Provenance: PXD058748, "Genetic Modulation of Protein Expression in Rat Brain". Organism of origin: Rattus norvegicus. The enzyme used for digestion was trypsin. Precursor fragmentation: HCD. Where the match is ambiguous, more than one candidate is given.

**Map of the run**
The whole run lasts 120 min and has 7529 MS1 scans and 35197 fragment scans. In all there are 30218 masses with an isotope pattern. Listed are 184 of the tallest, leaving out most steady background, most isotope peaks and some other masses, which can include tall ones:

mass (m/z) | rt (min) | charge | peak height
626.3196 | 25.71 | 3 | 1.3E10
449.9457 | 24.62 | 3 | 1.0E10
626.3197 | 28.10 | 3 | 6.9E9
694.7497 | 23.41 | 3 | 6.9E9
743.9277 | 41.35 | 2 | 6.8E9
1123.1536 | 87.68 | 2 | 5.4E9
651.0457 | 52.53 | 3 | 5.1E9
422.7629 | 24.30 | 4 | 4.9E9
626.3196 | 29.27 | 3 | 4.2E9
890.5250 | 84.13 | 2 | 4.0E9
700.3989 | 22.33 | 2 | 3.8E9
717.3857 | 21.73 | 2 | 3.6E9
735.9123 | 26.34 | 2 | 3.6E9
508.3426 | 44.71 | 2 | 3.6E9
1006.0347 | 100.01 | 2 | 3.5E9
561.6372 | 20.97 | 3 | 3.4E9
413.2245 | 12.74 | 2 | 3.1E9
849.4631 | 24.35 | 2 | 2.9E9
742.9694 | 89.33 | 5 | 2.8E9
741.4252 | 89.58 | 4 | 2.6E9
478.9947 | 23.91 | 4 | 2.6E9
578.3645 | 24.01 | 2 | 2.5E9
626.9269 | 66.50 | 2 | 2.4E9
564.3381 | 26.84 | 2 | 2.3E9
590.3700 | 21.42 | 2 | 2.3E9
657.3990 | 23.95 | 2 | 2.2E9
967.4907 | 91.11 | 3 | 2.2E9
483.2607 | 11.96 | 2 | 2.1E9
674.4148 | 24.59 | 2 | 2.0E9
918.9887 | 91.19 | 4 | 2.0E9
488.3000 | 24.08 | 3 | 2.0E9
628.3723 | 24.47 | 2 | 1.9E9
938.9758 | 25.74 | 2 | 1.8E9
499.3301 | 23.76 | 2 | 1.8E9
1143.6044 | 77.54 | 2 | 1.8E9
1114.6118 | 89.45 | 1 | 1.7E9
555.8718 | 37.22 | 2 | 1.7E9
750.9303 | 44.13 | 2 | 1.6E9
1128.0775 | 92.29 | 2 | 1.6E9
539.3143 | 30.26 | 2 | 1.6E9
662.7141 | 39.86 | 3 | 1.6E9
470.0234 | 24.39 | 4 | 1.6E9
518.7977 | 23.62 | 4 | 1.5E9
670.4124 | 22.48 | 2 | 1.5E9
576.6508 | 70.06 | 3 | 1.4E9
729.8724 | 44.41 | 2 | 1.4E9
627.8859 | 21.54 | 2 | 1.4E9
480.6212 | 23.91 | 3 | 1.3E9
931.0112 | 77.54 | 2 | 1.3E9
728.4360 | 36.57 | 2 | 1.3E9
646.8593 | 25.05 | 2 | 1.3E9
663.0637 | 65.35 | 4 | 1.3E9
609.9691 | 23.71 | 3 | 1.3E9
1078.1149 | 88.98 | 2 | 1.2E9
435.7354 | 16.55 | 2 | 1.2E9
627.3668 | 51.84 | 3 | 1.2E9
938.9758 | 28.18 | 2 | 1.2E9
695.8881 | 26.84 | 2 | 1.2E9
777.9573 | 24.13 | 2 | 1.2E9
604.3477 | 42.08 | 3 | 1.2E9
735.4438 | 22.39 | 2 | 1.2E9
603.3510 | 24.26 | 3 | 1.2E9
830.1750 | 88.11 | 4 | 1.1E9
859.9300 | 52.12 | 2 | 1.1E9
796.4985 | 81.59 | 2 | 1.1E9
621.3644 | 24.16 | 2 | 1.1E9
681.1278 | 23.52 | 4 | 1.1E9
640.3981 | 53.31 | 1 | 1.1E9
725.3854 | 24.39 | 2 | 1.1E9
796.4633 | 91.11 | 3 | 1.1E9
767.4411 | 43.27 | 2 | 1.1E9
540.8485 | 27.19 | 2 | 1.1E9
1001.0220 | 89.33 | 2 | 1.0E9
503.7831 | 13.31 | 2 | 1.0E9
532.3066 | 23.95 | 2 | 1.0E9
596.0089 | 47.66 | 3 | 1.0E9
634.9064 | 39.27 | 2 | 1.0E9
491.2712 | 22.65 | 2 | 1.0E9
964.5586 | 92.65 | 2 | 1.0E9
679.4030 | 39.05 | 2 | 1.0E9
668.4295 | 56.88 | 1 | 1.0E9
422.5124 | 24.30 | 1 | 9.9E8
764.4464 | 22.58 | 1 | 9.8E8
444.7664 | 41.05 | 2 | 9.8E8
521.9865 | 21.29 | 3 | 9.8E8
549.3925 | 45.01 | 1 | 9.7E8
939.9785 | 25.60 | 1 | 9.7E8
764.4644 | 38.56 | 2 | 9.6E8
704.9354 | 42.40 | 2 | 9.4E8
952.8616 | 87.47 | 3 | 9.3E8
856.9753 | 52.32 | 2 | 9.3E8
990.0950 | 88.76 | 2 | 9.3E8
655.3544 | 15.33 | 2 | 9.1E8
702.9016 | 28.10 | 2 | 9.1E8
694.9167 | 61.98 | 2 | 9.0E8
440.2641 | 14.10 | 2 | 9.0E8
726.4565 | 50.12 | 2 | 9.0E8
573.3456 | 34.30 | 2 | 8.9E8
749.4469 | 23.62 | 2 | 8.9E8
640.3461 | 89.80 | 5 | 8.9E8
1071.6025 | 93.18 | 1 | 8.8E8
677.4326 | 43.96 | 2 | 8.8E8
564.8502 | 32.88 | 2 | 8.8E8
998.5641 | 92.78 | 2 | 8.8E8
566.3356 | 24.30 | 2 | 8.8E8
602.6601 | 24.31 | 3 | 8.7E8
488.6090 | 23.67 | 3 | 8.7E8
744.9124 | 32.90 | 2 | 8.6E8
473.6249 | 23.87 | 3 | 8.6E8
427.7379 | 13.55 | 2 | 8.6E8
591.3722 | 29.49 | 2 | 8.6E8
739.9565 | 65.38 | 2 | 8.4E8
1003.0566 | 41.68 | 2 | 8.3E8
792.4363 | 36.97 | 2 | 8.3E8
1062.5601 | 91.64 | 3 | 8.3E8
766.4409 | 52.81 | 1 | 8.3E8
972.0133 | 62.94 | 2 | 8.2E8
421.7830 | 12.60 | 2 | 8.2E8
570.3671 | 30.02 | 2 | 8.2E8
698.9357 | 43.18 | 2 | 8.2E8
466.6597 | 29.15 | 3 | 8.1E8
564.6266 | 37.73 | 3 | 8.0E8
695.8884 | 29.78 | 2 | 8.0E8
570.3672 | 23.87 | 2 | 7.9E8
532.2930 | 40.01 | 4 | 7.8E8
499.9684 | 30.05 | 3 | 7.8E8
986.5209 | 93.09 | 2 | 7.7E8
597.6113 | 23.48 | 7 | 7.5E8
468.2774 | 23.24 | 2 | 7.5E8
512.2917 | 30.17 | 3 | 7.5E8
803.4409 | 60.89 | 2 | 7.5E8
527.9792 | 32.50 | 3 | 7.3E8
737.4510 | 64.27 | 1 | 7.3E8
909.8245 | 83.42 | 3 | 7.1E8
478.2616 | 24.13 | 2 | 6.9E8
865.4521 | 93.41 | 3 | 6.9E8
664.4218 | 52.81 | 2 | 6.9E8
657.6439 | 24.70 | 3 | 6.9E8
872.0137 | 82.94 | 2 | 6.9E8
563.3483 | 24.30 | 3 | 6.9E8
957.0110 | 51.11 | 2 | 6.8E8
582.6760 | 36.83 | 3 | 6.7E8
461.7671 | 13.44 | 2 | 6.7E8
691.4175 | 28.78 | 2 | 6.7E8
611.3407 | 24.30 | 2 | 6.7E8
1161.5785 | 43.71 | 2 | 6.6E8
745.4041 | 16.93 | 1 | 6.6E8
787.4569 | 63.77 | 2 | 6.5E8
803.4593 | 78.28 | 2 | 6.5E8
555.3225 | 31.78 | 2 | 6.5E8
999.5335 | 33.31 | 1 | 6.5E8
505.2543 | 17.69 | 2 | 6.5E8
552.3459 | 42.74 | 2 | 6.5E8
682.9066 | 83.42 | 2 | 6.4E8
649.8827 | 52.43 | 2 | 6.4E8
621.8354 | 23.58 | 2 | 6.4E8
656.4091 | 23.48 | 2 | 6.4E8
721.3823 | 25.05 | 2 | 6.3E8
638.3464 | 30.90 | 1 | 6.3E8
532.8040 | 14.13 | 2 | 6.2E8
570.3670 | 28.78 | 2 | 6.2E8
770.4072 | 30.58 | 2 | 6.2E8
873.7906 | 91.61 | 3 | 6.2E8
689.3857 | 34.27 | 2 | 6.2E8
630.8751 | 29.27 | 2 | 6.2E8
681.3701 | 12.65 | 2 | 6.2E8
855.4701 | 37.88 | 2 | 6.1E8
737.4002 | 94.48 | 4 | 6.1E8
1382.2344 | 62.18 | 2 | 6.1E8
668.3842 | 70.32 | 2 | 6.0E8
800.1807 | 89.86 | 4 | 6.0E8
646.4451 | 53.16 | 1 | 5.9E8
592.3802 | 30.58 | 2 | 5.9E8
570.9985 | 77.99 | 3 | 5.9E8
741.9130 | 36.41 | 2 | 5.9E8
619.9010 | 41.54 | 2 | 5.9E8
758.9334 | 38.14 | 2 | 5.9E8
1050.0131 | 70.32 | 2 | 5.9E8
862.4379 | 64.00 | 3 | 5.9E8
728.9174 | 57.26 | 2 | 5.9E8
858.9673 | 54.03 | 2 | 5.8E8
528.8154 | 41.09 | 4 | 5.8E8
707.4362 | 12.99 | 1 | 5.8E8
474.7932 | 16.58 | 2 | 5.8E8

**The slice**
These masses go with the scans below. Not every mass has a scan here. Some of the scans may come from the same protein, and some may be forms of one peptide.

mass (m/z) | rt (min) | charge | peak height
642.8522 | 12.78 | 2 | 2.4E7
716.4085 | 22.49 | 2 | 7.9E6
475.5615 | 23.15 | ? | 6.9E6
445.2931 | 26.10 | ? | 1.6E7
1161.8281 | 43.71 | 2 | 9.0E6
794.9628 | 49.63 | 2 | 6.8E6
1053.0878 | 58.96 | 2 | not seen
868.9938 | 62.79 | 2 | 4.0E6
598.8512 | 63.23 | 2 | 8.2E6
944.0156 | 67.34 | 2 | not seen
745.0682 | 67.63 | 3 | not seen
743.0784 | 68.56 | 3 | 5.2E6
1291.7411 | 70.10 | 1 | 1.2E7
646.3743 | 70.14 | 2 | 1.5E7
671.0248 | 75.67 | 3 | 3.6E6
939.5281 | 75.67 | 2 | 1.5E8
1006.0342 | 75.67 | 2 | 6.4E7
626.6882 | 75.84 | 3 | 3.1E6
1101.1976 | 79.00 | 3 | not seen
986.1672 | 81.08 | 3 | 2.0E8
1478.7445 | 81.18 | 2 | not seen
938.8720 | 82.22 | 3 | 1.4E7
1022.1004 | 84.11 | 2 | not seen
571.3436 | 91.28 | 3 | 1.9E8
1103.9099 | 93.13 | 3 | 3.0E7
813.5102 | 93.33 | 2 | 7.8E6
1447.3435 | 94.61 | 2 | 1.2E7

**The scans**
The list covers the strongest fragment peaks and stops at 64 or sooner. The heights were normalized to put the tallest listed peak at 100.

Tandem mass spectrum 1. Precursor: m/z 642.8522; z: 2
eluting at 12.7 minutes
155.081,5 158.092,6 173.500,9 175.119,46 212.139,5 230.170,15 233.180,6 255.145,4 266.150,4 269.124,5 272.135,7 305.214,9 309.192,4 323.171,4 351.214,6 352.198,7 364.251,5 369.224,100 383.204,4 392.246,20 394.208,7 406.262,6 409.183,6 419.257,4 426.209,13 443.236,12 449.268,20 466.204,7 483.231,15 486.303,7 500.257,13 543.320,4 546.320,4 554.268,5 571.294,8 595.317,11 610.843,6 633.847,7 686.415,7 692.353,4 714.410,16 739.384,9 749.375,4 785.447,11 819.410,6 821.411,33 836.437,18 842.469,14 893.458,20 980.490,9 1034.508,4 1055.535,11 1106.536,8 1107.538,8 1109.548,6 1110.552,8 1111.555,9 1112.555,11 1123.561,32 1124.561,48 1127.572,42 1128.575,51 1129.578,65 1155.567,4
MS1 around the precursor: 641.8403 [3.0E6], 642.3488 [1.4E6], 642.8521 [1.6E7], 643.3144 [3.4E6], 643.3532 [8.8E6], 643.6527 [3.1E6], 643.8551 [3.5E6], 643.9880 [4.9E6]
Ranked matches:
- (+304.21)-SGPPAAGPGNR (secure, 99%)
Protein: T-complex protein 1 subunit delta (Cct4, Q7TPB1)
Peak identities: y1+ at 175.119, y4+ at 443.236, y5+ at 500.257, y6+ at 571.294, y8+ at 739.384, y9+ at 836.437, y10+ at 893.458, b1+ at 392.246, b2+ at 449.268, b3+ at 546.320, b5+ at 714.410, b6+ at 785.447, b7+ at 842.469, y1-NH3+ at 158.092, y2-NH3+ at 272.135, y4-NH3+ at 426.209, y5-NH3+ at 483.231, y6-NH3+ at 554.268, y9-NH3+ at 819.410, a1+ at 364.251, a5+ at 686.415, precursor-H2O++ at 633.847, int PPA at 266.150, int PGN at 269.124, int GPPA at 323.171, int PPAAG at 394.208, tag ion at 305.214

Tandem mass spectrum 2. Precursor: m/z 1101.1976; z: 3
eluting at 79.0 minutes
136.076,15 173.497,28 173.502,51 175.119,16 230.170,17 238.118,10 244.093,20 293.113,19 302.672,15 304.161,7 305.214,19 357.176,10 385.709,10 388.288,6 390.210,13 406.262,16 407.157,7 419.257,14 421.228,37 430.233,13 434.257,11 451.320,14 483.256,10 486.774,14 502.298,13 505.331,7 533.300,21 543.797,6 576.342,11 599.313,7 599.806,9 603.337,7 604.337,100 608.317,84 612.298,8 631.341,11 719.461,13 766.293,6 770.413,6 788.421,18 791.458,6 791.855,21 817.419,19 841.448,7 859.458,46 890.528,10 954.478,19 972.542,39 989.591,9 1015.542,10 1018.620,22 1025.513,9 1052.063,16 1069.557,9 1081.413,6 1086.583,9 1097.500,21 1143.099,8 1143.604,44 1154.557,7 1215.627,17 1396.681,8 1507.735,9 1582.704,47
Ranked matches:
- (+304.21)-NNAPSALNEYEVLPNGC(+57.02)EAHWEVVER (secure, 99%)
Protein: TBC1 domain family, member 13 (Tbc1d13, A0ABK0LAM5)
Peak identities: y1+ at 175.119, y2+ at 304.161, y4+ at 502.298, y5+ at 631.341, y6+ at 817.419, y7+ at 954.478, y8+ at 1025.513, y9+ at 1154.557, y13+ at 1582.704, y13++ at 791.855, b1+ at 419.257, b2+ at 533.300, b3+ at 604.337, b5+ at 788.421, b6+ at 859.458, b7+ at 972.542, b8+ at 1086.583, b9+ at 1215.627, b11+ at 1507.735, b5-H2O+ at 770.413, b6-H2O+ at 841.448, b8-NH3+ at 1069.557, a3+ at 576.342, int NE at 244.093, int EY at 293.113, int LNE at 357.176, int NEY at 407.157, int PSALN at 483.256, int PSALNE at 612.298, Y immonium at 136.076, tag ion at 305.214

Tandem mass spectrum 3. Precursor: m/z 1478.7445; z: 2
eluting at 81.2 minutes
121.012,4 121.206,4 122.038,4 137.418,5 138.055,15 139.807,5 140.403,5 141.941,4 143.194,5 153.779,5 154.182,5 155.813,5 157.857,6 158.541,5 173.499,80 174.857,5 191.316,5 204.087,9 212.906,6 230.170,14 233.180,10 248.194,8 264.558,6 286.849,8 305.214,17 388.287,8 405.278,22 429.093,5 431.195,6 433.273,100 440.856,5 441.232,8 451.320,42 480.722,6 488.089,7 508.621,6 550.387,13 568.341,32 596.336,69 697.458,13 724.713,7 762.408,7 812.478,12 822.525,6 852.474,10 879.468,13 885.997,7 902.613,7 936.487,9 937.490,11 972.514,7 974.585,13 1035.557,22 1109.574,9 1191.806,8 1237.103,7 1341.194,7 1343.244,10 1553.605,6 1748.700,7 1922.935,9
Ranked matches:
- (+304.21)-QYPWGVVQVENENHC(+57.02)DFVK(+304.21) (secure, 99%)
Protein: Septin-8 (Septin8, B0BNF1) (or a close relative)
Peak identities: y1+ at 451.320, y2+ at 550.387, y3+ at 697.458, y4+ at 812.478, y5+ at 972.514, y6+ at 1109.574, b1+ at 433.273, b2+ at 596.336, b4+ at 879.468, b5+ at 936.487, b6+ at 1035.557, a1+ at 405.278, a2+ at 568.341, tag ion at 305.214

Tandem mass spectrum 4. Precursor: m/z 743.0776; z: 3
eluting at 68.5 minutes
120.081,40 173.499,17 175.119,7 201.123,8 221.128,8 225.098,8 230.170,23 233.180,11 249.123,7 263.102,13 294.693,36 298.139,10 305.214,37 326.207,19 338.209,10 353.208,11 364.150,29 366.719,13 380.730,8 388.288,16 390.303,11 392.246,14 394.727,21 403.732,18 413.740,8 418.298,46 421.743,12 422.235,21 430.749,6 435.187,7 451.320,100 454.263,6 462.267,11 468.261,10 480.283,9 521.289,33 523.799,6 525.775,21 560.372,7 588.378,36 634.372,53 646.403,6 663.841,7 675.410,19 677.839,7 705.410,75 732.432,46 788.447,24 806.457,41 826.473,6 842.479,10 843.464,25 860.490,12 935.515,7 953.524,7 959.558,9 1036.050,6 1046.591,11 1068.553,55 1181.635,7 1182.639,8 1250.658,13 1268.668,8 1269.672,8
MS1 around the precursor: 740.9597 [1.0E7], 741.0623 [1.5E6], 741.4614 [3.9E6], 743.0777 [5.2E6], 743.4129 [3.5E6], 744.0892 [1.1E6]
Ranked matches:
- (+304.21)-SELATFDLSVQGSHK(+304.21) (secure, 99%)
Protein: Synergin gamma (Synrg, Q9JKC9)
Peak identities: y1+ at 451.320, y2+ at 588.378, y2++ at 294.693, y3+ at 675.410, y3++ at 338.209, y4+ at 732.432, y4++ at 366.719, y5+ at 860.490, y5++ at 430.749, y6+ at 959.558, y6++ at 480.283, y7+ at 1046.591, y7++ at 523.799, b1+ at 392.246, b2+ at 521.289, b3+ at 634.372, b4+ at 705.410, b5+ at 806.457, b6+ at 953.524, b7+ at 1068.553, b8+ at 1181.635, b9+ at 1268.668, y5-H2O+ at 842.479, y5-NH3+ at 843.464, y5-H2O++ at 421.743, y5-NH3++ at 422.235, b5-H2O+ at 788.447, b6-H2O+ at 935.515, b9-H2O+ at 1250.658, int LS at 201.123, int TF-CO at 221.128, int SH at 225.098, int TF at 249.123, int FD at 263.102, int TFD at 364.150, int ATFD at 435.187, F immonium at 120.081, tag ion at 305.214, b8+ isotope at 1182.639, b9+ isotope at 1269.672

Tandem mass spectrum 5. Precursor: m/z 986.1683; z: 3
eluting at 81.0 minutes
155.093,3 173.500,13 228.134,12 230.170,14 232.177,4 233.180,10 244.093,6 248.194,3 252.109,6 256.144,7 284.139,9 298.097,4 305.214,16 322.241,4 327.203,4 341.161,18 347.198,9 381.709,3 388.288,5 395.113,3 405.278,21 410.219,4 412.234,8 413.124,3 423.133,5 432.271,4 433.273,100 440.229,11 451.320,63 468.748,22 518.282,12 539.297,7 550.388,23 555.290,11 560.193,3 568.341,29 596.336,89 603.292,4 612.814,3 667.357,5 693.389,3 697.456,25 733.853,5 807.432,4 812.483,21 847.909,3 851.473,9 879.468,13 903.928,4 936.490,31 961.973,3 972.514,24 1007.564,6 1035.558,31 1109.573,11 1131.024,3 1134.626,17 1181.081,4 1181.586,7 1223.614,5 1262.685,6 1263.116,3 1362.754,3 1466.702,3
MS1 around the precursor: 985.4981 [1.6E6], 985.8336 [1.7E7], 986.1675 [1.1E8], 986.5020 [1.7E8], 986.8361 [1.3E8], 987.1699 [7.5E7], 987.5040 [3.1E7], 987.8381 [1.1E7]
The same neutral mass as scan 3, in a different charge state and at about the same time. The peaks in common include scan 3's b5+, b6+, y1+, y2+, y3+, y4+, y5+ and y6+.
Ranked matches:
- (+304.21)-QYPWGVVQVENENHC(+57.02)DFVK(+304.21) (secure, 99%)
Protein: Septin-8 (Septin8, B0BNF1) (or a close relative)
Peak identities: y1+ at 451.320, y2+ at 550.388, y3+ at 697.456, y4+ at 812.483, y5+ at 972.514, y6+ at 1109.573, y6++ at 555.290, y7+ at 1223.614, y9+ at 1466.702, y9++ at 733.853, y11++ at 847.909, y17++ at 1181.081, b1+ at 433.273, b2+ at 596.336, b3+ at 693.389, b4+ at 879.468, b5+ at 936.490, b6+ at 1035.558, b7+ at 1134.626, b8+ at 1262.685, a1+ at 405.278, a2+ at 568.341, a4+ at 851.473, a6+ at 1007.564, int VQ at 228.134, int EN at 244.093, int NH at 252.109, int PW-CO at 256.144, int PW at 284.139, int HC(+57.02) at 298.097, int VVQ at 327.203, int PWG at 341.161, int HC(+57.02)D at 413.124, int C(+57.02)DF at 423.133, int PWGV at 440.229, int PWGVV at 539.297, int HC(+57.02)DF at 560.193, int PWGVVQ at 667.357, tag ion at 305.214, y17++ isotope at 1181.586

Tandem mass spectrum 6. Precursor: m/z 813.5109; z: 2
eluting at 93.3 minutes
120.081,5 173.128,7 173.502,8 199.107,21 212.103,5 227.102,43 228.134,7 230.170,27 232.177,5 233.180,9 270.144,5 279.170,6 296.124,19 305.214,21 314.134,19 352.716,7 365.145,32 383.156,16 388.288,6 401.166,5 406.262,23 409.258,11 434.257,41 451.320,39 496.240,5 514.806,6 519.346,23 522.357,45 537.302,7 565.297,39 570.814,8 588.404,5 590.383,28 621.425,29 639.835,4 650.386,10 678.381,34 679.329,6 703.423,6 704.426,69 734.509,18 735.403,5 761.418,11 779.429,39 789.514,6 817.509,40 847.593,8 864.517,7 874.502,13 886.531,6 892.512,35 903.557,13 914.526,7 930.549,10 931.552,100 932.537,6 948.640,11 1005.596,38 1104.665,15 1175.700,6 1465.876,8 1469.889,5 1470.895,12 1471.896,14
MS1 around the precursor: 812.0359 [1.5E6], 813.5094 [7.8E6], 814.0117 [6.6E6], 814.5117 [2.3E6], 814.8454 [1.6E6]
Ranked matches:
- (+304.21)-EMITLLVAK(+304.21) (secure, 99%)
Protein: Calcium-dependent secretion activator 1 (Cadps, Q62717)
Peak identities: y1+ at 451.320, y2+ at 522.357, y3+ at 621.425, y4+ at 734.509, y5+ at 847.593, y6+ at 948.640, b1+ at 434.257, b2+ at 565.297, b3+ at 678.381, b4+ at 779.429, b5+ at 892.512, b6+ at 1005.596, b7+ at 1104.665, b8+ at 1175.700, b4-H2O+ at 761.418, b5-H2O+ at 874.502, a1+ at 406.262, a2+ at 537.302, a3+ at 650.386, a5+ at 864.517, tag ion at 305.214

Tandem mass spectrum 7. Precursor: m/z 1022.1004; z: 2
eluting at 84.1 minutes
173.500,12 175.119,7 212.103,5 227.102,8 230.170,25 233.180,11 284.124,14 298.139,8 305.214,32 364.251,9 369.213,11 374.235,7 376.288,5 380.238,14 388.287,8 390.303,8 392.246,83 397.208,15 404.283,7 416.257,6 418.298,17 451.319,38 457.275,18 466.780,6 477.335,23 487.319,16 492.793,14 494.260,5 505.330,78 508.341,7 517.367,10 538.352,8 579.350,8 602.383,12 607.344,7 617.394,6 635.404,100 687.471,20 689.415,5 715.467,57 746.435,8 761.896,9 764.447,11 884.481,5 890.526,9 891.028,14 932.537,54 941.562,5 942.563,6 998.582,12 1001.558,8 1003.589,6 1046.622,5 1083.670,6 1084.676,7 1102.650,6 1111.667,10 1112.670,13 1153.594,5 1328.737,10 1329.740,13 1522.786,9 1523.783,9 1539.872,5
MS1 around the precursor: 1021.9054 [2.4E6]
Ranked matches:
- (+304.21)-SLPLPEGLPAEPSK(+304.21) (secure, 99%)
Protein: Proline-rich transmembrane protein 3 (Prrt3, D3ZWQ0)
Peak identities: y1+ at 451.319, y2+ at 538.352, y3+ at 635.404, y4+ at 764.447, y6+ at 932.537, y8+ at 1102.650, y10+ at 1328.737, b1+ at 392.246, b2+ at 505.330, b3+ at 602.383, b4+ at 715.467, b6+ at 941.562, b7+ at 998.582, b8+ at 1111.667, y3-H2O+ at 617.394, y4-H2O+ at 746.435, y9-H2O++ at 607.344, b2-H2O+ at 487.319, a1+ at 364.251, a2+ at 477.335, a4+ at 687.471, a8+ at 1083.670, int PE at 227.102, int PEG at 284.124, int PAE at 298.139, int LPEG at 397.208, int PLPEG at 494.260, tag ion at 305.214, b6+ isotope at 942.563, a8+ isotope at 1084.676, b8+ isotope at 1112.670, y10+ isotope at 1329.740

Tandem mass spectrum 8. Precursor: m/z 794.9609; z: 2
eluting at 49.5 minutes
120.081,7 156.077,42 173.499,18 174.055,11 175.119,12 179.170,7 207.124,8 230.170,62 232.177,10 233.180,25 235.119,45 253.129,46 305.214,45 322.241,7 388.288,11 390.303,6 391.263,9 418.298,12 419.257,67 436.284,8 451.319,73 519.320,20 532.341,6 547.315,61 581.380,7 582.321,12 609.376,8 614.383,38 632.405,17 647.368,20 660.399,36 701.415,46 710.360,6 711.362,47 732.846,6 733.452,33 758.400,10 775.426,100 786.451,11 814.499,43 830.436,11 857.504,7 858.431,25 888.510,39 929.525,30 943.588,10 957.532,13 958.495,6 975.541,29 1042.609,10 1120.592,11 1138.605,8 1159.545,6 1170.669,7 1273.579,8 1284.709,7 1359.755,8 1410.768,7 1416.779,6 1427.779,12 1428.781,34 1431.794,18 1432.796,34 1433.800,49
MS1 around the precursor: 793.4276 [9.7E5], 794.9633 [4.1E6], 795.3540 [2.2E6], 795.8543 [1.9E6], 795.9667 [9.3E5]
Ranked matches:
- (+304.21)-NQIDLSYK(+304.21) (secure, 99%)
Protein: FKBP-associated protein, isoform CRA_a (Glmn, A6KPI8)
Peak identities: y1+ at 451.319, y2+ at 614.383, y3+ at 701.415, y4+ at 814.499, y5+ at 929.525, y6+ at 1042.609, y7+ at 1170.669, b1+ at 419.257, b2+ at 547.315, b3+ at 660.399, b4+ at 775.426, b5+ at 888.510, b6+ at 975.541, b7+ at 1138.605, b4-NH3+ at 758.400, b6-H2O+ at 957.532, b7-H2O+ at 1120.592, a1+ at 391.263, a2+ at 519.320, a3+ at 632.405, precursor-NH3++ at 786.451, tag ion at 305.214

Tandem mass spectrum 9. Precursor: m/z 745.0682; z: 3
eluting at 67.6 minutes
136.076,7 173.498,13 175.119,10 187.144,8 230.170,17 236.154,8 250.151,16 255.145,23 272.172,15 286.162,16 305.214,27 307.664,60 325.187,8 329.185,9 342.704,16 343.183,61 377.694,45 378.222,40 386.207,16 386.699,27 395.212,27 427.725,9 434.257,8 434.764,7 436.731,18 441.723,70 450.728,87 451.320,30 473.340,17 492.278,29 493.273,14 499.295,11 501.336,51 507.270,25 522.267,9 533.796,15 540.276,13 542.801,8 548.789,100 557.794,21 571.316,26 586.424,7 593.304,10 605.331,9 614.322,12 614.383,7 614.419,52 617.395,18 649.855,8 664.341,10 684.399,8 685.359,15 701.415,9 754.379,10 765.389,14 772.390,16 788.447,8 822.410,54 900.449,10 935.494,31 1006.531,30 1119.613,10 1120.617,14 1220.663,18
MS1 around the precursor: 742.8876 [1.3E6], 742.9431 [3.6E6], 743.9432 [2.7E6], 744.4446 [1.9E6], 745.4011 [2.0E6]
Ranked matches:
- (+304.21)-GHDASQITLALGTAASYPR (secure, 99%)
Protein: Negative elongation factor complex member C/D (Nelfcd, A0A8I6B5Y3)
Peak identities: y1+ at 175.119, y2+ at 272.172, y4+ at 522.267, y5+ at 593.304, y6+ at 664.341, y7+ at 765.389, y8+ at 822.410, y9+ at 935.494, y10+ at 1006.531, y11+ at 1119.613, y12+ at 1220.663, b2+ at 499.295, b2++ at 250.151, b3+ at 614.322, b3++ at 307.664, b4+ at 685.359, b4++ at 343.183, b5+ at 772.390, b5++ at 386.699, b6+ at 900.449, b6++ at 450.728, b7++ at 507.270, b8++ at 557.794, b10++ at 649.855, y2-NH3+ at 255.145, b5-H2O+ at 754.379, b5-H2O++ at 377.694, b6-H2O++ at 441.723, b8-H2O++ at 548.789, b9-H2O++ at 605.331, Y immonium at 136.076, tag ion at 305.214, y11+ isotope at 1120.617

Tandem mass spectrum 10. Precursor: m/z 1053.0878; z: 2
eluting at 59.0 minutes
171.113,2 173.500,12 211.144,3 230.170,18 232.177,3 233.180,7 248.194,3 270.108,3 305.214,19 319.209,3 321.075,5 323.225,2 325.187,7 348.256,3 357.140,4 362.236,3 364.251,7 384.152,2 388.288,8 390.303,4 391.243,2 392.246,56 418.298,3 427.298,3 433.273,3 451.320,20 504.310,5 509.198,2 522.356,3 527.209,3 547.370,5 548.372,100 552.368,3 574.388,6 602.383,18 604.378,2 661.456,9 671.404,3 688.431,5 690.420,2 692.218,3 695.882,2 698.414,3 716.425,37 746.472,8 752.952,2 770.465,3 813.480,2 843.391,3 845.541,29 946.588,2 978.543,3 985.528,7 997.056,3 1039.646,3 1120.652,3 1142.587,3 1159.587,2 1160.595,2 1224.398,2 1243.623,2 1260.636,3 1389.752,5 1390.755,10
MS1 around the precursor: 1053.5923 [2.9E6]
Ranked matches:
- (+304.21)-SPLNPGDSSTPSLPK(+304.21) (secure, 99%)
Protein: Histone lysine acetyltransferase CREBBP (Crebbp, Q6JHU9)
Peak identities: y1+ at 451.320, y2+ at 548.372, y3+ at 661.456, y5+ at 845.541, y6+ at 946.588, y8+ at 1120.652, y11+ at 1389.752, b1+ at 392.246, b3+ at 602.383, b4+ at 716.425, b5+ at 813.480, b7+ at 985.528, b9+ at 1159.587, b10+ at 1260.636, b4-H2O+ at 698.414, a1+ at 364.251, a3+ at 574.388, a4+ at 688.431, int PL at 211.144, int PGD at 270.108, int PLN at 325.187, int PGDS at 357.140, int NPGD at 384.152, tag ion at 305.214, b9+ isotope at 1160.595

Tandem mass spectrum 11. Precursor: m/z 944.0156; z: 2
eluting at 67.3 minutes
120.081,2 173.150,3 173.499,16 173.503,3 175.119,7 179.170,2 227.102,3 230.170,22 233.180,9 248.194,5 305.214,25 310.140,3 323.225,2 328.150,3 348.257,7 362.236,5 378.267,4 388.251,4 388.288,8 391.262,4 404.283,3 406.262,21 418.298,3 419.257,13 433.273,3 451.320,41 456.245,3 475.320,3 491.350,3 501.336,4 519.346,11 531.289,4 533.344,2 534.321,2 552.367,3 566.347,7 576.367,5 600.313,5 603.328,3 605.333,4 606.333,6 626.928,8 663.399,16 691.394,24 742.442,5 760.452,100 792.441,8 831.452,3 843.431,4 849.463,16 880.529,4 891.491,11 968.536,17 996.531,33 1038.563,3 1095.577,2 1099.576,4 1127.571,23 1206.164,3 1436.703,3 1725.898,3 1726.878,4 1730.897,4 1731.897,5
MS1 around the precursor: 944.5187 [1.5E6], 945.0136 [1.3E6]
Ranked matches:
- (+304.21)-TLGDTGFMPPDK(+304.21) (secure, 99%)
Protein: Serine/threonine-protein phosphatase PGAM5, mitochondrial (Pgam5, Q562B5)
Peak identities: y1+ at 451.320, y2+ at 566.347, y3+ at 663.399, y4+ at 760.452, y5+ at 891.491, y6+ at 1038.563, y7+ at 1095.577, b1+ at 406.262, b2+ at 519.346, b3+ at 576.367, b4+ at 691.394, b5+ at 792.441, b6+ at 849.463, b7+ at 996.531, b8+ at 1127.571, b11+ at 1436.703, y4-H2O+ at 742.442, b2-H2O+ at 501.336, b6-H2O+ at 831.452, a1+ at 378.267, a2+ at 491.350, a7+ at 968.536, a8+ at 1099.576, int PPD at 310.140, F immonium at 120.081, tag ion at 305.214

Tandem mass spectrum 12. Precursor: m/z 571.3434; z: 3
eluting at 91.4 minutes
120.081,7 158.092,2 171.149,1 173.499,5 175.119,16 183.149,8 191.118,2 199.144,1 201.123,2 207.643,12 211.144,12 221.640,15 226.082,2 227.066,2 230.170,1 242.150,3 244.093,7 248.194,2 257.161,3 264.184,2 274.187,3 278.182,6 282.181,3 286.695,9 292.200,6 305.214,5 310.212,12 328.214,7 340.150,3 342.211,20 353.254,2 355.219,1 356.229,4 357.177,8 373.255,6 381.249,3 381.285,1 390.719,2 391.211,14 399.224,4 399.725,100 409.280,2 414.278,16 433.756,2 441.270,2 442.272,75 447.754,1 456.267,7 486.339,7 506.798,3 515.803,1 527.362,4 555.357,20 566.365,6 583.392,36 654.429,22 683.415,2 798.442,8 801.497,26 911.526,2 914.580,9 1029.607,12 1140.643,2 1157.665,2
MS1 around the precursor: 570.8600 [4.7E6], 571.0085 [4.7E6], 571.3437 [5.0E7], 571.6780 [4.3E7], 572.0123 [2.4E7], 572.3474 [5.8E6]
Ranked matches:
- (+304.21)-HLQDLFAPLVVR (secure, 99%)
Protein: Calcium-dependent secretion activator 1 (Cadps, Q62717)
Peak identities: y1+ at 175.119, y2+ at 274.187, y3+ at 373.255, y4+ at 486.339, y5+ at 583.392, y5++ at 292.200, y6+ at 654.429, y7+ at 801.497, y8+ at 914.580, y9+ at 1029.607, y10+ at 1157.665, b1+ at 442.272, b1++ at 221.640, b2+ at 555.357, b2++ at 278.182, b3+ at 683.415, b3++ at 342.211, b4+ at 798.442, b4++ at 399.725, b5+ at 911.526, b5++ at 456.267, y1-NH3+ at 158.092, y2-NH3+ at 257.161, y3-NH3+ at 356.229, y5-NH3+ at 566.365, y9-NH3++ at 506.798, y10-NH3+ at 1140.643, b4-H2O++ at 390.719, b4-NH3++ at 391.211, b5-NH3++ at 447.754, a1+ at 414.278, a2+ at 527.362, int VV-CO at 171.149, int PL-CO at 183.149, int VV at 199.144, int PL at 211.144, int LQ at 242.150, int QD at 244.093, int APL at 282.181, int PLV at 310.212, int LQD at 357.177, int APLV at 381.249, int PLVV at 409.280, F immonium at 120.081, tag ion at 305.214

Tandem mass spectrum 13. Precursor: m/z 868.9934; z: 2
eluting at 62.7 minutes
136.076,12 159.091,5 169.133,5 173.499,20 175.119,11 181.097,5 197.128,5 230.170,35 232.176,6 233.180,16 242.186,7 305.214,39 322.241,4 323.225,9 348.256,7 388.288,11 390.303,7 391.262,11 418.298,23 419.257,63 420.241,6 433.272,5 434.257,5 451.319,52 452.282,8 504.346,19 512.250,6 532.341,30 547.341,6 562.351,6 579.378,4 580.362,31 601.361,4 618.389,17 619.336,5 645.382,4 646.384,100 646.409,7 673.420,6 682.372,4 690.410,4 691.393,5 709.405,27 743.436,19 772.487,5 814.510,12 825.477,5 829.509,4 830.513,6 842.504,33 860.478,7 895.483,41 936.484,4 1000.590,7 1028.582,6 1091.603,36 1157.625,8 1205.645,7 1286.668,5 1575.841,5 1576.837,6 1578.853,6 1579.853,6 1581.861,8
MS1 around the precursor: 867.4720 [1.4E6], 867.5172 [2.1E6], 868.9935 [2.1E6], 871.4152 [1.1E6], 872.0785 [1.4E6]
Ranked matches:
- (+304.21)-NLNPVWEEK(+304.21) (secure, 99%)
Protein: Multiple C2 and transmembrane domain-containing protein 1 (Mctp1, D4ABL6) (or a close relative)
Peak identities: y1+ at 451.319, y2+ at 580.362, y3+ at 709.405, y4+ at 895.483, y6+ at 1091.603, y7+ at 1205.645, b1+ at 419.257, b2+ at 532.341, b3+ at 646.384, b4+ at 743.436, b5+ at 842.504, b6+ at 1028.582, b7+ at 1157.625, b8+ at 1286.668, y2-H2O+ at 562.351, y3-H2O+ at 691.393, b5-NH3+ at 825.477, a1+ at 391.262, a2+ at 504.346, a3+ at 618.389, a5+ at 814.510, a6+ at 1000.590, precursor-NH3++ at 860.478, int PV-CO at 169.133, int PV at 197.128, int PVWE at 512.250, W immonium at 159.091, tag ion at 305.214

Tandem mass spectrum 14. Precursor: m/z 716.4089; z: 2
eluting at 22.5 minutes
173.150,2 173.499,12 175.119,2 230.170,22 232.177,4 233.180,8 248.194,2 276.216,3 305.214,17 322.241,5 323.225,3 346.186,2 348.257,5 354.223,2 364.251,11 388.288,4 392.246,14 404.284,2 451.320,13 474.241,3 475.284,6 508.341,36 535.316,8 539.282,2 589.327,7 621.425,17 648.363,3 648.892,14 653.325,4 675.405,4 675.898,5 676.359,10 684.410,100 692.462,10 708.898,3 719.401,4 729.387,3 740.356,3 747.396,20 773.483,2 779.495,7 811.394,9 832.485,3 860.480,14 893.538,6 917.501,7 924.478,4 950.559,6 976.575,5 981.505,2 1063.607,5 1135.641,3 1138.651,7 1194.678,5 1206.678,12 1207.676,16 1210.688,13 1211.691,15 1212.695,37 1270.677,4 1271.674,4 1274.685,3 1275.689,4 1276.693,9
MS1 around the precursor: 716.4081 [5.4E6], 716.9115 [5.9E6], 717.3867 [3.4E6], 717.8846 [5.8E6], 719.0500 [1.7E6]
Ranked matches:
- (+304.21)-SM(+15.99)NSALGK(+304.21) (secure, 99%)
Protein: Aminoacyl tRNA synthase complex-interacting multifunctional protein 2 (Aimp2, Q32PX2)
Peak identities: y1+ at 451.320, y2+ at 508.341, y3+ at 621.425, y4+ at 692.462, y5+ at 779.495, y6+ at 893.538, b1+ at 392.246, b2+ at 539.282, b3+ at 653.325, b4+ at 740.356, b5+ at 811.394, b6+ at 924.478, b7+ at 981.505, y7-CH4SO+ at 976.575, b2-CH4SO+ at 475.284, b3-CH4SO+ at 589.327, b4-CH4SO+ at 676.359, b5-CH4SO+ at 747.396, b6-CH4SO+ at 860.480, b7-CH4SO+ at 917.501, a1+ at 364.251, precursor-CH4SO++ at 684.410, tag ion at 305.214

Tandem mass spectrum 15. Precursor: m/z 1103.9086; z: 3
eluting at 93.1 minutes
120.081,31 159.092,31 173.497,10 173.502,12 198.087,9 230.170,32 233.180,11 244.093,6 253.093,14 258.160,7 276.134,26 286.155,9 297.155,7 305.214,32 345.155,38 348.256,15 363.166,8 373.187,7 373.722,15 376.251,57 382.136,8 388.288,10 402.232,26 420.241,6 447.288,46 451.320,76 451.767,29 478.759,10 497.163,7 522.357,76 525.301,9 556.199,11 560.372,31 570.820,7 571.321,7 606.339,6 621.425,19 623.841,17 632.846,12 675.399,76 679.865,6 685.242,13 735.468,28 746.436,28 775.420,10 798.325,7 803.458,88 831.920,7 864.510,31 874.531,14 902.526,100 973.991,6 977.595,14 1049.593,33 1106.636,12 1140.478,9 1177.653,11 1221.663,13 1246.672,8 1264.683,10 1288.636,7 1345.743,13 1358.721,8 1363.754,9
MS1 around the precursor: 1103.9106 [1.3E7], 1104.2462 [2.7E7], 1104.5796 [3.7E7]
Ranked matches:
- (+304.21)-AALDAGVFQSVWVSTDHDEIENVAK(+304.21) (secure, 99%)
Protein: N-acylneuraminate cytidylyltransferase (Cmas, P69060)
Peak identities: y1+ at 451.320, y2+ at 522.357, y3+ at 621.425, y4+ at 735.468, y5+ at 864.510, y6+ at 977.595, y7+ at 1106.636, y8+ at 1221.663, y9+ at 1358.721, y9++ at 679.865, y14++ at 973.991, b1+ at 376.251, b2+ at 447.288, b3+ at 560.372, b4+ at 675.399, b5+ at 746.436, b6+ at 803.458, b7+ at 902.526, b8+ at 1049.593, b9+ at 1177.653, b10+ at 1264.683, b11+ at 1363.754, b10-H2O+ at 1246.672, b11-H2O+ at 1345.743, a1+ at 348.256, a7+ at 874.531, int EN at 244.093, int DH at 253.093, int VW-CO at 258.160, int FQ at 276.134, int VW at 286.155, int FQS-H2O at 345.155, int FQS at 363.166, int SVW at 373.187, int HDE at 382.136, int DHDE at 497.163, F immonium at 120.081, W immonium at 159.092, tag ion at 305.214

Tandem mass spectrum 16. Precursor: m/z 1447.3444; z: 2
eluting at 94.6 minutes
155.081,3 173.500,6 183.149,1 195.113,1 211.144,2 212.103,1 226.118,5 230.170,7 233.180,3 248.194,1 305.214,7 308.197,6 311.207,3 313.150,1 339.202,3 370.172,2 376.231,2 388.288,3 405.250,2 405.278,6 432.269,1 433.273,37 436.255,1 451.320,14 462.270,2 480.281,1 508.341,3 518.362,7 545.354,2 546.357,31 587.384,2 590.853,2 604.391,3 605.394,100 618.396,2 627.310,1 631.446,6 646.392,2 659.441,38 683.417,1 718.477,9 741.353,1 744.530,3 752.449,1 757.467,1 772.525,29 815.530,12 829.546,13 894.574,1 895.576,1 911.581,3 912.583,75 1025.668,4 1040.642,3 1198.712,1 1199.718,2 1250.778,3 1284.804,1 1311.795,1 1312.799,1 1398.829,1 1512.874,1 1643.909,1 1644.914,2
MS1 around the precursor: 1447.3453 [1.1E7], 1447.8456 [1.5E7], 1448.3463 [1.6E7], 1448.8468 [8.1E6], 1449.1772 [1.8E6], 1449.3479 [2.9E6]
Ranked matches:
- (+304.21)-QILLGPNTGLSGGMPGALPPLPGK(+304.21) (secure, 99%)
Protein: Mitochondrial import receptor subunit TOM22 homolog (Tomm22, Q75Q41)
Peak identities: y1+ at 451.320, y2+ at 508.341, y3+ at 605.394, y4+ at 718.477, y5+ at 815.530, y6+ at 912.583, y7+ at 1025.668, y10+ at 1250.778, b1+ at 433.273, b2+ at 546.357, b3+ at 659.441, b4+ at 772.525, b5+ at 829.546, b7+ at 1040.642, b9+ at 1198.712, b10+ at 1311.795, b11+ at 1398.829, b13+ at 1512.874, b14+ at 1643.909, y3-H2O+ at 587.384, a1+ at 405.278, a2+ at 518.362, a3+ at 631.446, a4+ at 744.530, int GP at 155.081, int LP-CO at 183.149, int PP at 195.113, int LP at 211.144, int PN at 212.103, int PGA at 226.118, int LPP at 308.197, int PNT at 313.150, int PGAL at 339.202, int GPNT at 370.172, int PPLP at 405.250, int PGALP at 436.255, int PPLPG at 462.270, tag ion at 305.214, b9+ isotope at 1199.718, b10+ isotope at 1312.799, b14+ isotope at 1644.914

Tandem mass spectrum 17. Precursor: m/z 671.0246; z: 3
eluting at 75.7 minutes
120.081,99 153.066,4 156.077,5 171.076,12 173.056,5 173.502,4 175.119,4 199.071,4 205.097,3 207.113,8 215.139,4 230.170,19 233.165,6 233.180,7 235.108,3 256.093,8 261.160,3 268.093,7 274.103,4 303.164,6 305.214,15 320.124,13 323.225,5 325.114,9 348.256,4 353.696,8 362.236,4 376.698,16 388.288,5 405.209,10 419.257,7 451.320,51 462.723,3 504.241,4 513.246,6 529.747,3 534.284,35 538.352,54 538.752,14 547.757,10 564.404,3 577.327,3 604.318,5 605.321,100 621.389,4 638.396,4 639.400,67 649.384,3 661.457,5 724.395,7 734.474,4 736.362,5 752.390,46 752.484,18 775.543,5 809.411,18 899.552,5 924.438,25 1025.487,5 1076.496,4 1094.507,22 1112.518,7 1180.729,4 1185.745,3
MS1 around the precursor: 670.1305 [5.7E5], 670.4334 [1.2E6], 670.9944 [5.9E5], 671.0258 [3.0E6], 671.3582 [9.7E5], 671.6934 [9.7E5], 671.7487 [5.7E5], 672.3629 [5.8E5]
Ranked matches:
- (+304.21)-GGDAFGDTSFLTSK(+304.21) (secure, 99%)
Protein: CDC42 effector protein (Rho GTPase binding) 4 (Predicted), isoform CRA_a (Cdc42ep4, A0A8I5Y758)
Peak identities: y1+ at 451.320, y2+ at 538.352, y3+ at 639.400, y4+ at 752.484, y5+ at 899.552, b1+ at 362.236, b2+ at 419.257, b3+ at 534.284, b4+ at 605.321, b5+ at 752.390, b6+ at 809.411, b7+ at 924.438, b8+ at 1025.487, b9+ at 1112.518, y3-H2O+ at 621.389, y4-H2O+ at 734.474, b9-H2O+ at 1094.507, a4+ at 577.327, a5+ at 724.395, int GD at 173.056, int FG at 205.097, int SF-CO at 207.113, int LT at 215.139, int FL-CO at 233.165, int SF at 235.108, int GDT-H2O at 256.093, int FL at 261.160, int GDT at 274.103, int FGD at 320.124, F immonium at 120.081, tag ion at 305.214

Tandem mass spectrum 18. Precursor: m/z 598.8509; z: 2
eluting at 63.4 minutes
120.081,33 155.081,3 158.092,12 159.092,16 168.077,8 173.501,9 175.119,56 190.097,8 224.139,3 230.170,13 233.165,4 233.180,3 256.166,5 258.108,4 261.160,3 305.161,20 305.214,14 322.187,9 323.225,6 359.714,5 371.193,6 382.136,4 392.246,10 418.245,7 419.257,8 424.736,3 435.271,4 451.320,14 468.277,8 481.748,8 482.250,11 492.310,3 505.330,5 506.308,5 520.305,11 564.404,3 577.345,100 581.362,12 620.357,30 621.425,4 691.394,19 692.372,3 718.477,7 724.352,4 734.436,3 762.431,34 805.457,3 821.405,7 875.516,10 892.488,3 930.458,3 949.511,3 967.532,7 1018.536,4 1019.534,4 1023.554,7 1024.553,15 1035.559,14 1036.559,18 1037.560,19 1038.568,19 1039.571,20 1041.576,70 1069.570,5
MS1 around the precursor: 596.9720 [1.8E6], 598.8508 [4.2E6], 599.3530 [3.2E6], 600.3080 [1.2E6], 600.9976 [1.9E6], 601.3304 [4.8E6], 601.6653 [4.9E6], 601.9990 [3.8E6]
Ranked matches:
- (+304.21)-SIDAALFR (secure, 99%)
Protein: Proline-rich transmembrane protein 3 (Prrt3, D3ZWQ0)
Peak identities: y1+ at 175.119, y2+ at 322.187, y3+ at 435.271, y4+ at 506.308, y5+ at 577.345, y6+ at 692.372, y7+ at 805.457, b1+ at 392.246, b2+ at 505.330, b3+ at 620.357, b4+ at 691.394, b5+ at 762.431, b6+ at 875.516, y1-NH3+ at 158.092, y2-NH3+ at 305.161, y3-NH3+ at 418.245, a5+ at 734.436, int LF-CO at 233.165, int AAL at 256.166, int DAA at 258.108, int LF at 261.160, int IDAA at 371.193, F immonium at 120.081, tag ion at 305.214

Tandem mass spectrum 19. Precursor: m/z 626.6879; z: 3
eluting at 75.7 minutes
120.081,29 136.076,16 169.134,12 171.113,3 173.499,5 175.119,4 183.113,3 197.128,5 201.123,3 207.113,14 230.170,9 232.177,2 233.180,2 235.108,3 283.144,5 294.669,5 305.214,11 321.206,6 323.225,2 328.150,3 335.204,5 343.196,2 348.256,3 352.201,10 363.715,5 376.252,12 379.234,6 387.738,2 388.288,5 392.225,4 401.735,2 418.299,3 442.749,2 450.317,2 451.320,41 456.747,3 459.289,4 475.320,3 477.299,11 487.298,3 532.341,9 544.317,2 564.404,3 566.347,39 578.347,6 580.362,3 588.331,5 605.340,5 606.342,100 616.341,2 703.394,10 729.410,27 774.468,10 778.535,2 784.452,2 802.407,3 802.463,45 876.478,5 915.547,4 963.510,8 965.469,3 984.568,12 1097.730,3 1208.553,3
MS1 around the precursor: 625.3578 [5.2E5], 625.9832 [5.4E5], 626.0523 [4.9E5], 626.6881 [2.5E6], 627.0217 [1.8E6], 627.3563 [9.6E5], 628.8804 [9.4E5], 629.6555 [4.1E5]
Ranked matches:
- (+304.21)-ATEPVISFYDK(+304.21) (secure, 99%)
Protein: Adenylate kinase isoenzyme 1 (Ak1, P39069)
Peak identities: y1+ at 451.320, y2+ at 566.347, y3+ at 729.410, y4+ at 876.478, y5+ at 963.510, y7++ at 588.331, b1+ at 376.252, b2+ at 477.299, b3+ at 606.342, b4+ at 703.394, b5+ at 802.463, b6+ at 915.547, b2-H2O+ at 459.289, b5-H2O+ at 784.452, b7-H2O+ at 984.568, a1+ at 348.256, a3+ at 578.347, a5+ at 774.468, int PV-CO at 169.134, int IS-H2O at 183.113, int PV at 197.128, int IS at 201.123, int SF-CO at 207.113, int SF at 235.108, int TEP at 328.150, int PVISF at 544.317, F immonium at 120.081, Y immonium at 136.076, tag ion at 305.214

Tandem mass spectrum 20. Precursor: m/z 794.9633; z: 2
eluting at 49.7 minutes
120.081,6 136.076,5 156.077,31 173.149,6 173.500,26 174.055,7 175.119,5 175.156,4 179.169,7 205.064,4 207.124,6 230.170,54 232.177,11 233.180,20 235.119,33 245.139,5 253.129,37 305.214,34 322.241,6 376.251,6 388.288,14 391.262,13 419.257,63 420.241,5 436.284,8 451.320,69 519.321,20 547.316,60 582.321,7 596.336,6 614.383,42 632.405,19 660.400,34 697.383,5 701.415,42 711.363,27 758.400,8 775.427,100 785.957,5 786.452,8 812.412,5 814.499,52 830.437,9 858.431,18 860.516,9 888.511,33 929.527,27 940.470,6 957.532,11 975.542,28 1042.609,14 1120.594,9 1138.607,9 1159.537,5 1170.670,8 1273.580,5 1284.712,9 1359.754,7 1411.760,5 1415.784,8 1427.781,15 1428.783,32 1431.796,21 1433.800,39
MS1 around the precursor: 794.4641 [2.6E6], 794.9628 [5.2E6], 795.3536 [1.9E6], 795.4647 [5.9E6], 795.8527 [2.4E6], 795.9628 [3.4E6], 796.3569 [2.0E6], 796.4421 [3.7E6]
Same precursor as scan 8 and at about the same time. Recurring here: that scan's b7+, y1+, y2+, y3+, y4+, y5+, y6+ and y7+.
Ranked matches:
- (+304.21)-NQIDLSYK(+304.21) (secure, 99%)
Protein: FKBP-associated protein, isoform CRA_a (Glmn, A6KPI8)
Peak identities: y1+ at 451.320, y2+ at 614.383, y3+ at 701.415, y4+ at 814.499, y5+ at 929.527, y6+ at 1042.609, y7+ at 1170.670, b1+ at 419.257, b2+ at 547.316, b3+ at 660.400, b4+ at 775.427, b5+ at 888.511, b6+ at 975.542, b7+ at 1138.607, b4-NH3+ at 758.400, b6-H2O+ at 957.532, b7-H2O+ at 1120.594, a1+ at 391.262, a2+ at 519.321, a3+ at 632.405, a5+ at 860.516, precursor-H2O++ at 785.957, precursor-NH3++ at 786.452, Y immonium at 136.076, tag ion at 305.214

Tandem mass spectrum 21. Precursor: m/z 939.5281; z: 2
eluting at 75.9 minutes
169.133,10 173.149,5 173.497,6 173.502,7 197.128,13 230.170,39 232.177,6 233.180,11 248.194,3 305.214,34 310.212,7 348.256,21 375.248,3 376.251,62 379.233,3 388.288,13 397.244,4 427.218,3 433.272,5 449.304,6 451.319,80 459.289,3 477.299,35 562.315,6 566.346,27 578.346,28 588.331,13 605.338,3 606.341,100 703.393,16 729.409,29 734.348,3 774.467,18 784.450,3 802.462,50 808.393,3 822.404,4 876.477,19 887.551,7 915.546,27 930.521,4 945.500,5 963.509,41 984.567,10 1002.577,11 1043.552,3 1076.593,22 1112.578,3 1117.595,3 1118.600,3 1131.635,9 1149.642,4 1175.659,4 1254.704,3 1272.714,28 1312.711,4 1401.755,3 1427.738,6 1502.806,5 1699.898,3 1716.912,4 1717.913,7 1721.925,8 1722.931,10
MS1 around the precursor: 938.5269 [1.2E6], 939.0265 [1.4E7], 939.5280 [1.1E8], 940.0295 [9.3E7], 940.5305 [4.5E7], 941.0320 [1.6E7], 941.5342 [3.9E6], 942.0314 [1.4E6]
The same neutral mass as scan 19, in a different charge state and at about the same time. Shared peaks include scan 19's b5+, b6+, y1+, y2+, y3+, y4+, y5+ and y7++.
Ranked matches:
- (+304.21)-ATEPVISFYDK(+304.21) (secure, 99%)
Protein: Adenylate kinase isoenzyme 1 (Ak1, P39069)
Peak identities: y1+ at 451.319, y2+ at 566.346, y3+ at 729.409, y4+ at 876.477, y5+ at 963.509, y6+ at 1076.593, y7+ at 1175.659, y7++ at 588.331, y8+ at 1272.714, y9+ at 1401.755, y10+ at 1502.806, b1+ at 376.251, b2+ at 477.299, b3+ at 606.341, b4+ at 703.393, b5+ at 802.462, b6+ at 915.546, b7+ at 1002.577, b8+ at 1149.642, b9+ at 1312.711, b10+ at 1427.738, y5-H2O+ at 945.500, y8-H2O+ at 1254.704, b2-H2O+ at 459.289, b5-H2O+ at 784.450, b7-H2O+ at 984.567, b8-H2O+ at 1131.635, a1+ at 348.256, a2+ at 449.304, a3+ at 578.346, a5+ at 774.467, a6+ at 887.551, precursor-H2O++ at 930.521, int PV-CO at 169.133, int PV at 197.128, int PVI at 310.212, int PVIS at 397.244, int TEPV at 427.218, tag ion at 305.214

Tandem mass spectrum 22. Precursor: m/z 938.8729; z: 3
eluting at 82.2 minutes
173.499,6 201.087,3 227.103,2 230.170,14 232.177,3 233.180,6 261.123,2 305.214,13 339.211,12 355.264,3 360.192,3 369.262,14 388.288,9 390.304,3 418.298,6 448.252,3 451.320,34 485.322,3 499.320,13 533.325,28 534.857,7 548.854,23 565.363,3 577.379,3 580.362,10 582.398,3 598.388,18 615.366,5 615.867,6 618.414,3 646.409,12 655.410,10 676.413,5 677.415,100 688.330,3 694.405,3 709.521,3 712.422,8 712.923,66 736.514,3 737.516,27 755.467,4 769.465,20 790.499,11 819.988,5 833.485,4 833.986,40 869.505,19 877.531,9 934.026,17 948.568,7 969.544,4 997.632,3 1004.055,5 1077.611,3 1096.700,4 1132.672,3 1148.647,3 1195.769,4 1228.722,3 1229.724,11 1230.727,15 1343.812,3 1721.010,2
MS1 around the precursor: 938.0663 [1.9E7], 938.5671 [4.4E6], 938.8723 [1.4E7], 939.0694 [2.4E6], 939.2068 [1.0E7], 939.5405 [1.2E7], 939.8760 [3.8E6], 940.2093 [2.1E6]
Ranked matches:
- (+304.21)-K(+304.21)PYVVNDLEAEASLPEK(+304.21) (secure, 99%)
Protein: Nucleolar protein 16 (Nop16, Q1RP77)
Peak identities: y1+ at 451.320, y2+ at 580.362, y3+ at 677.415, y3++ at 339.211, y4+ at 790.499, y5+ at 877.531, y6+ at 948.568, y7+ at 1077.611, y8+ at 1148.647, b1+ at 737.516, b1++ at 369.262, b3+ at 997.632, b3++ at 499.320, b4+ at 1096.700, b4++ at 548.854, b5+ at 1195.769, b5++ at 598.388, b6++ at 655.410, b7++ at 712.923, b8++ at 769.465, b9++ at 833.986, b10++ at 869.505, b11++ at 934.026, b12++ at 969.544, b6-H2O++ at 646.409, b13-H2O++ at 1004.055, a1+ at 709.521, int EA at 201.087, int PE at 227.103, int PY at 261.123, int PYV at 360.192, int PYVVND at 688.330, tag ion at 305.214

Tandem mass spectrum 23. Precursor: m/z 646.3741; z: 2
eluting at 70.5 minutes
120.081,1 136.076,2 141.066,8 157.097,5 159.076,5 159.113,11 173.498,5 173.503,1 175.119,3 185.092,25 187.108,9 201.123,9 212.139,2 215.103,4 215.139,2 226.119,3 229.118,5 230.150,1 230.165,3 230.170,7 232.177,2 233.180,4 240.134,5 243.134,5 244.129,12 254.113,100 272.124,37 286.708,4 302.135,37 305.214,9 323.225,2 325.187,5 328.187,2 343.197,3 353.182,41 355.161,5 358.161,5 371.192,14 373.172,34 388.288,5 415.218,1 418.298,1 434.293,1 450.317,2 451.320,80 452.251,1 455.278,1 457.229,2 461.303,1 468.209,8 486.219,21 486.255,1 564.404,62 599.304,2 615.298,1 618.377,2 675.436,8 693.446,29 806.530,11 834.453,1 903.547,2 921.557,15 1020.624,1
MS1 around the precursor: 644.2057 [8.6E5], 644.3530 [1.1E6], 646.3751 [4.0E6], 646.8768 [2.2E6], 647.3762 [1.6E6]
Ranked matches:
- (+42.01)-AASVDLELK(+304.21) (secure, 99%)
Protein: Prefoldin subunit 1 (Pfdn1, A0A8I6A4I0)
Peak identities: y1+ at 451.320, y2+ at 564.404, y3+ at 693.446, y4+ at 806.530, y5+ at 921.557, y6+ at 1020.624, b2+ at 185.092, b3+ at 272.124, b4+ at 371.192, b5+ at 486.219, b6+ at 599.304, y1-NH3+ at 434.293, y3-H2O+ at 675.436, y5-H2O+ at 903.547, b3-H2O+ at 254.113, b4-H2O+ at 353.182, b5-H2O+ at 468.209, a2+ at 157.097, a3+ at 244.129, a4+ at 343.197, int AS-H2O at 141.066, int AS at 159.076, int SV-CO at 159.113, int SV at 187.108, int DL-CO at 201.123, int VD at 215.103, int LE-CO at 215.139, int DL at 229.118, int LE at 243.134, int SVD at 302.135, int VDL at 328.187, int DLE at 358.161, int ASVD at 373.172, int SVDL at 415.218, int VDLE at 457.229, tag ion at 305.214

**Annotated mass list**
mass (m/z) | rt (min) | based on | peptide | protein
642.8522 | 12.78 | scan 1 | (+304.21)-SGPPAAGPGNR | Cct4
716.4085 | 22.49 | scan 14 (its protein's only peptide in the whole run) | (+304.21)-SM(+15.99)NSALGK(+304.21) | Aimp2 (rests on one peptide)
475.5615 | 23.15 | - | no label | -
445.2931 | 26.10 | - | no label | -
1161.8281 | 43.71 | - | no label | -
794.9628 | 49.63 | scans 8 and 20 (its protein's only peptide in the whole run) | (+304.21)-NQIDLSYK(+304.21) | Glmn (rests on one peptide)
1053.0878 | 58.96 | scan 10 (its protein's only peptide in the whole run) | (+304.21)-SPLNPGDSSTPSLPK(+304.21) | Crebbp (rests on one peptide)
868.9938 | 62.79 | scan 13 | (+304.21)-NLNPVWEEK(+304.21) | Mctp1 (or a close relative)
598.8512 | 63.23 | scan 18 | (+304.21)-SIDAALFR | Prrt3
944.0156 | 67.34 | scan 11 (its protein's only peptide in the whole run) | (+304.21)-TLGDTGFMPPDK(+304.21) | Pgam5 (rests on one peptide)
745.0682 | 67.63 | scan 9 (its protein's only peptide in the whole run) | (+304.21)-GHDASQITLALGTAASYPR | Nelfcd (rests on one peptide)
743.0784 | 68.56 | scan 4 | (+304.21)-SELATFDLSVQGSHK(+304.21) | Synrg
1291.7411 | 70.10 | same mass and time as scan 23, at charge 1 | (+42.01)-AASVDLELK(+304.21) | Pfdn1
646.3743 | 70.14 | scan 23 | (+42.01)-AASVDLELK(+304.21) | Pfdn1
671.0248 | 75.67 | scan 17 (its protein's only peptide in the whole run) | (+304.21)-GGDAFGDTSFLTSK(+304.21) | Cdc42ep4 (rests on one peptide)
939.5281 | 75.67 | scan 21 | (+304.21)-ATEPVISFYDK(+304.21) | Ak1
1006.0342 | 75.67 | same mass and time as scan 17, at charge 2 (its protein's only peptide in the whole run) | (+304.21)-GGDAFGDTSFLTSK(+304.21) | Cdc42ep4 (rests on one peptide)
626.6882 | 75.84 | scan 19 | (+304.21)-ATEPVISFYDK(+304.21) | Ak1
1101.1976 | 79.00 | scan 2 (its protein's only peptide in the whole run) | (+304.21)-NNAPSALNEYEVLPNGC(+57.02)EAHWEVVER | Tbc1d13 (rests on one peptide)
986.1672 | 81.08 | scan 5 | (+304.21)-QYPWGVVQVENENHC(+57.02)DFVK(+304.21) | Septin8 (or a close relative)
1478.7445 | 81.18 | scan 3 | (+304.21)-QYPWGVVQVENENHC(+57.02)DFVK(+304.21) | Septin8 (or a close relative)
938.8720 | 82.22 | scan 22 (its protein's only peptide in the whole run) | (+304.21)-K(+304.21)PYVVNDLEAEASLPEK(+304.21) | Nop16 (rests on one peptide)
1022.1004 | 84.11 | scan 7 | (+304.21)-SLPLPEGLPAEPSK(+304.21) | Prrt3
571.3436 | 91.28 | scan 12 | (+304.21)-HLQDLFAPLVVR | Cadps
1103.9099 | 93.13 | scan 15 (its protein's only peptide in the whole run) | (+304.21)-AALDAGVFQSVWVSTDHDEIENVAK(+304.21) | Cmas (rests on one peptide)
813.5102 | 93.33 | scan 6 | (+304.21)-EMITLLVAK(+304.21) | Cadps
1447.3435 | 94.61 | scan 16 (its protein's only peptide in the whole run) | (+304.21)-QILLGPNTGLSGGMPGALPPLPGK(+304.21) | Tomm22 (rests on one peptide)

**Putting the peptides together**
- Scans 6 and 12: 2 peptides of Calcium-dependent secretion activator 1 (Cadps, Q62717). These scans cover residues 957-968 and 1112-1120 of its 1289 residues.
- Scans 7 and 18: 2 peptides of Proline-rich transmembrane protein 3 (Prrt3, D3ZWQ0). These scans cover residues 272-285 and 811-818 of its 978 residues.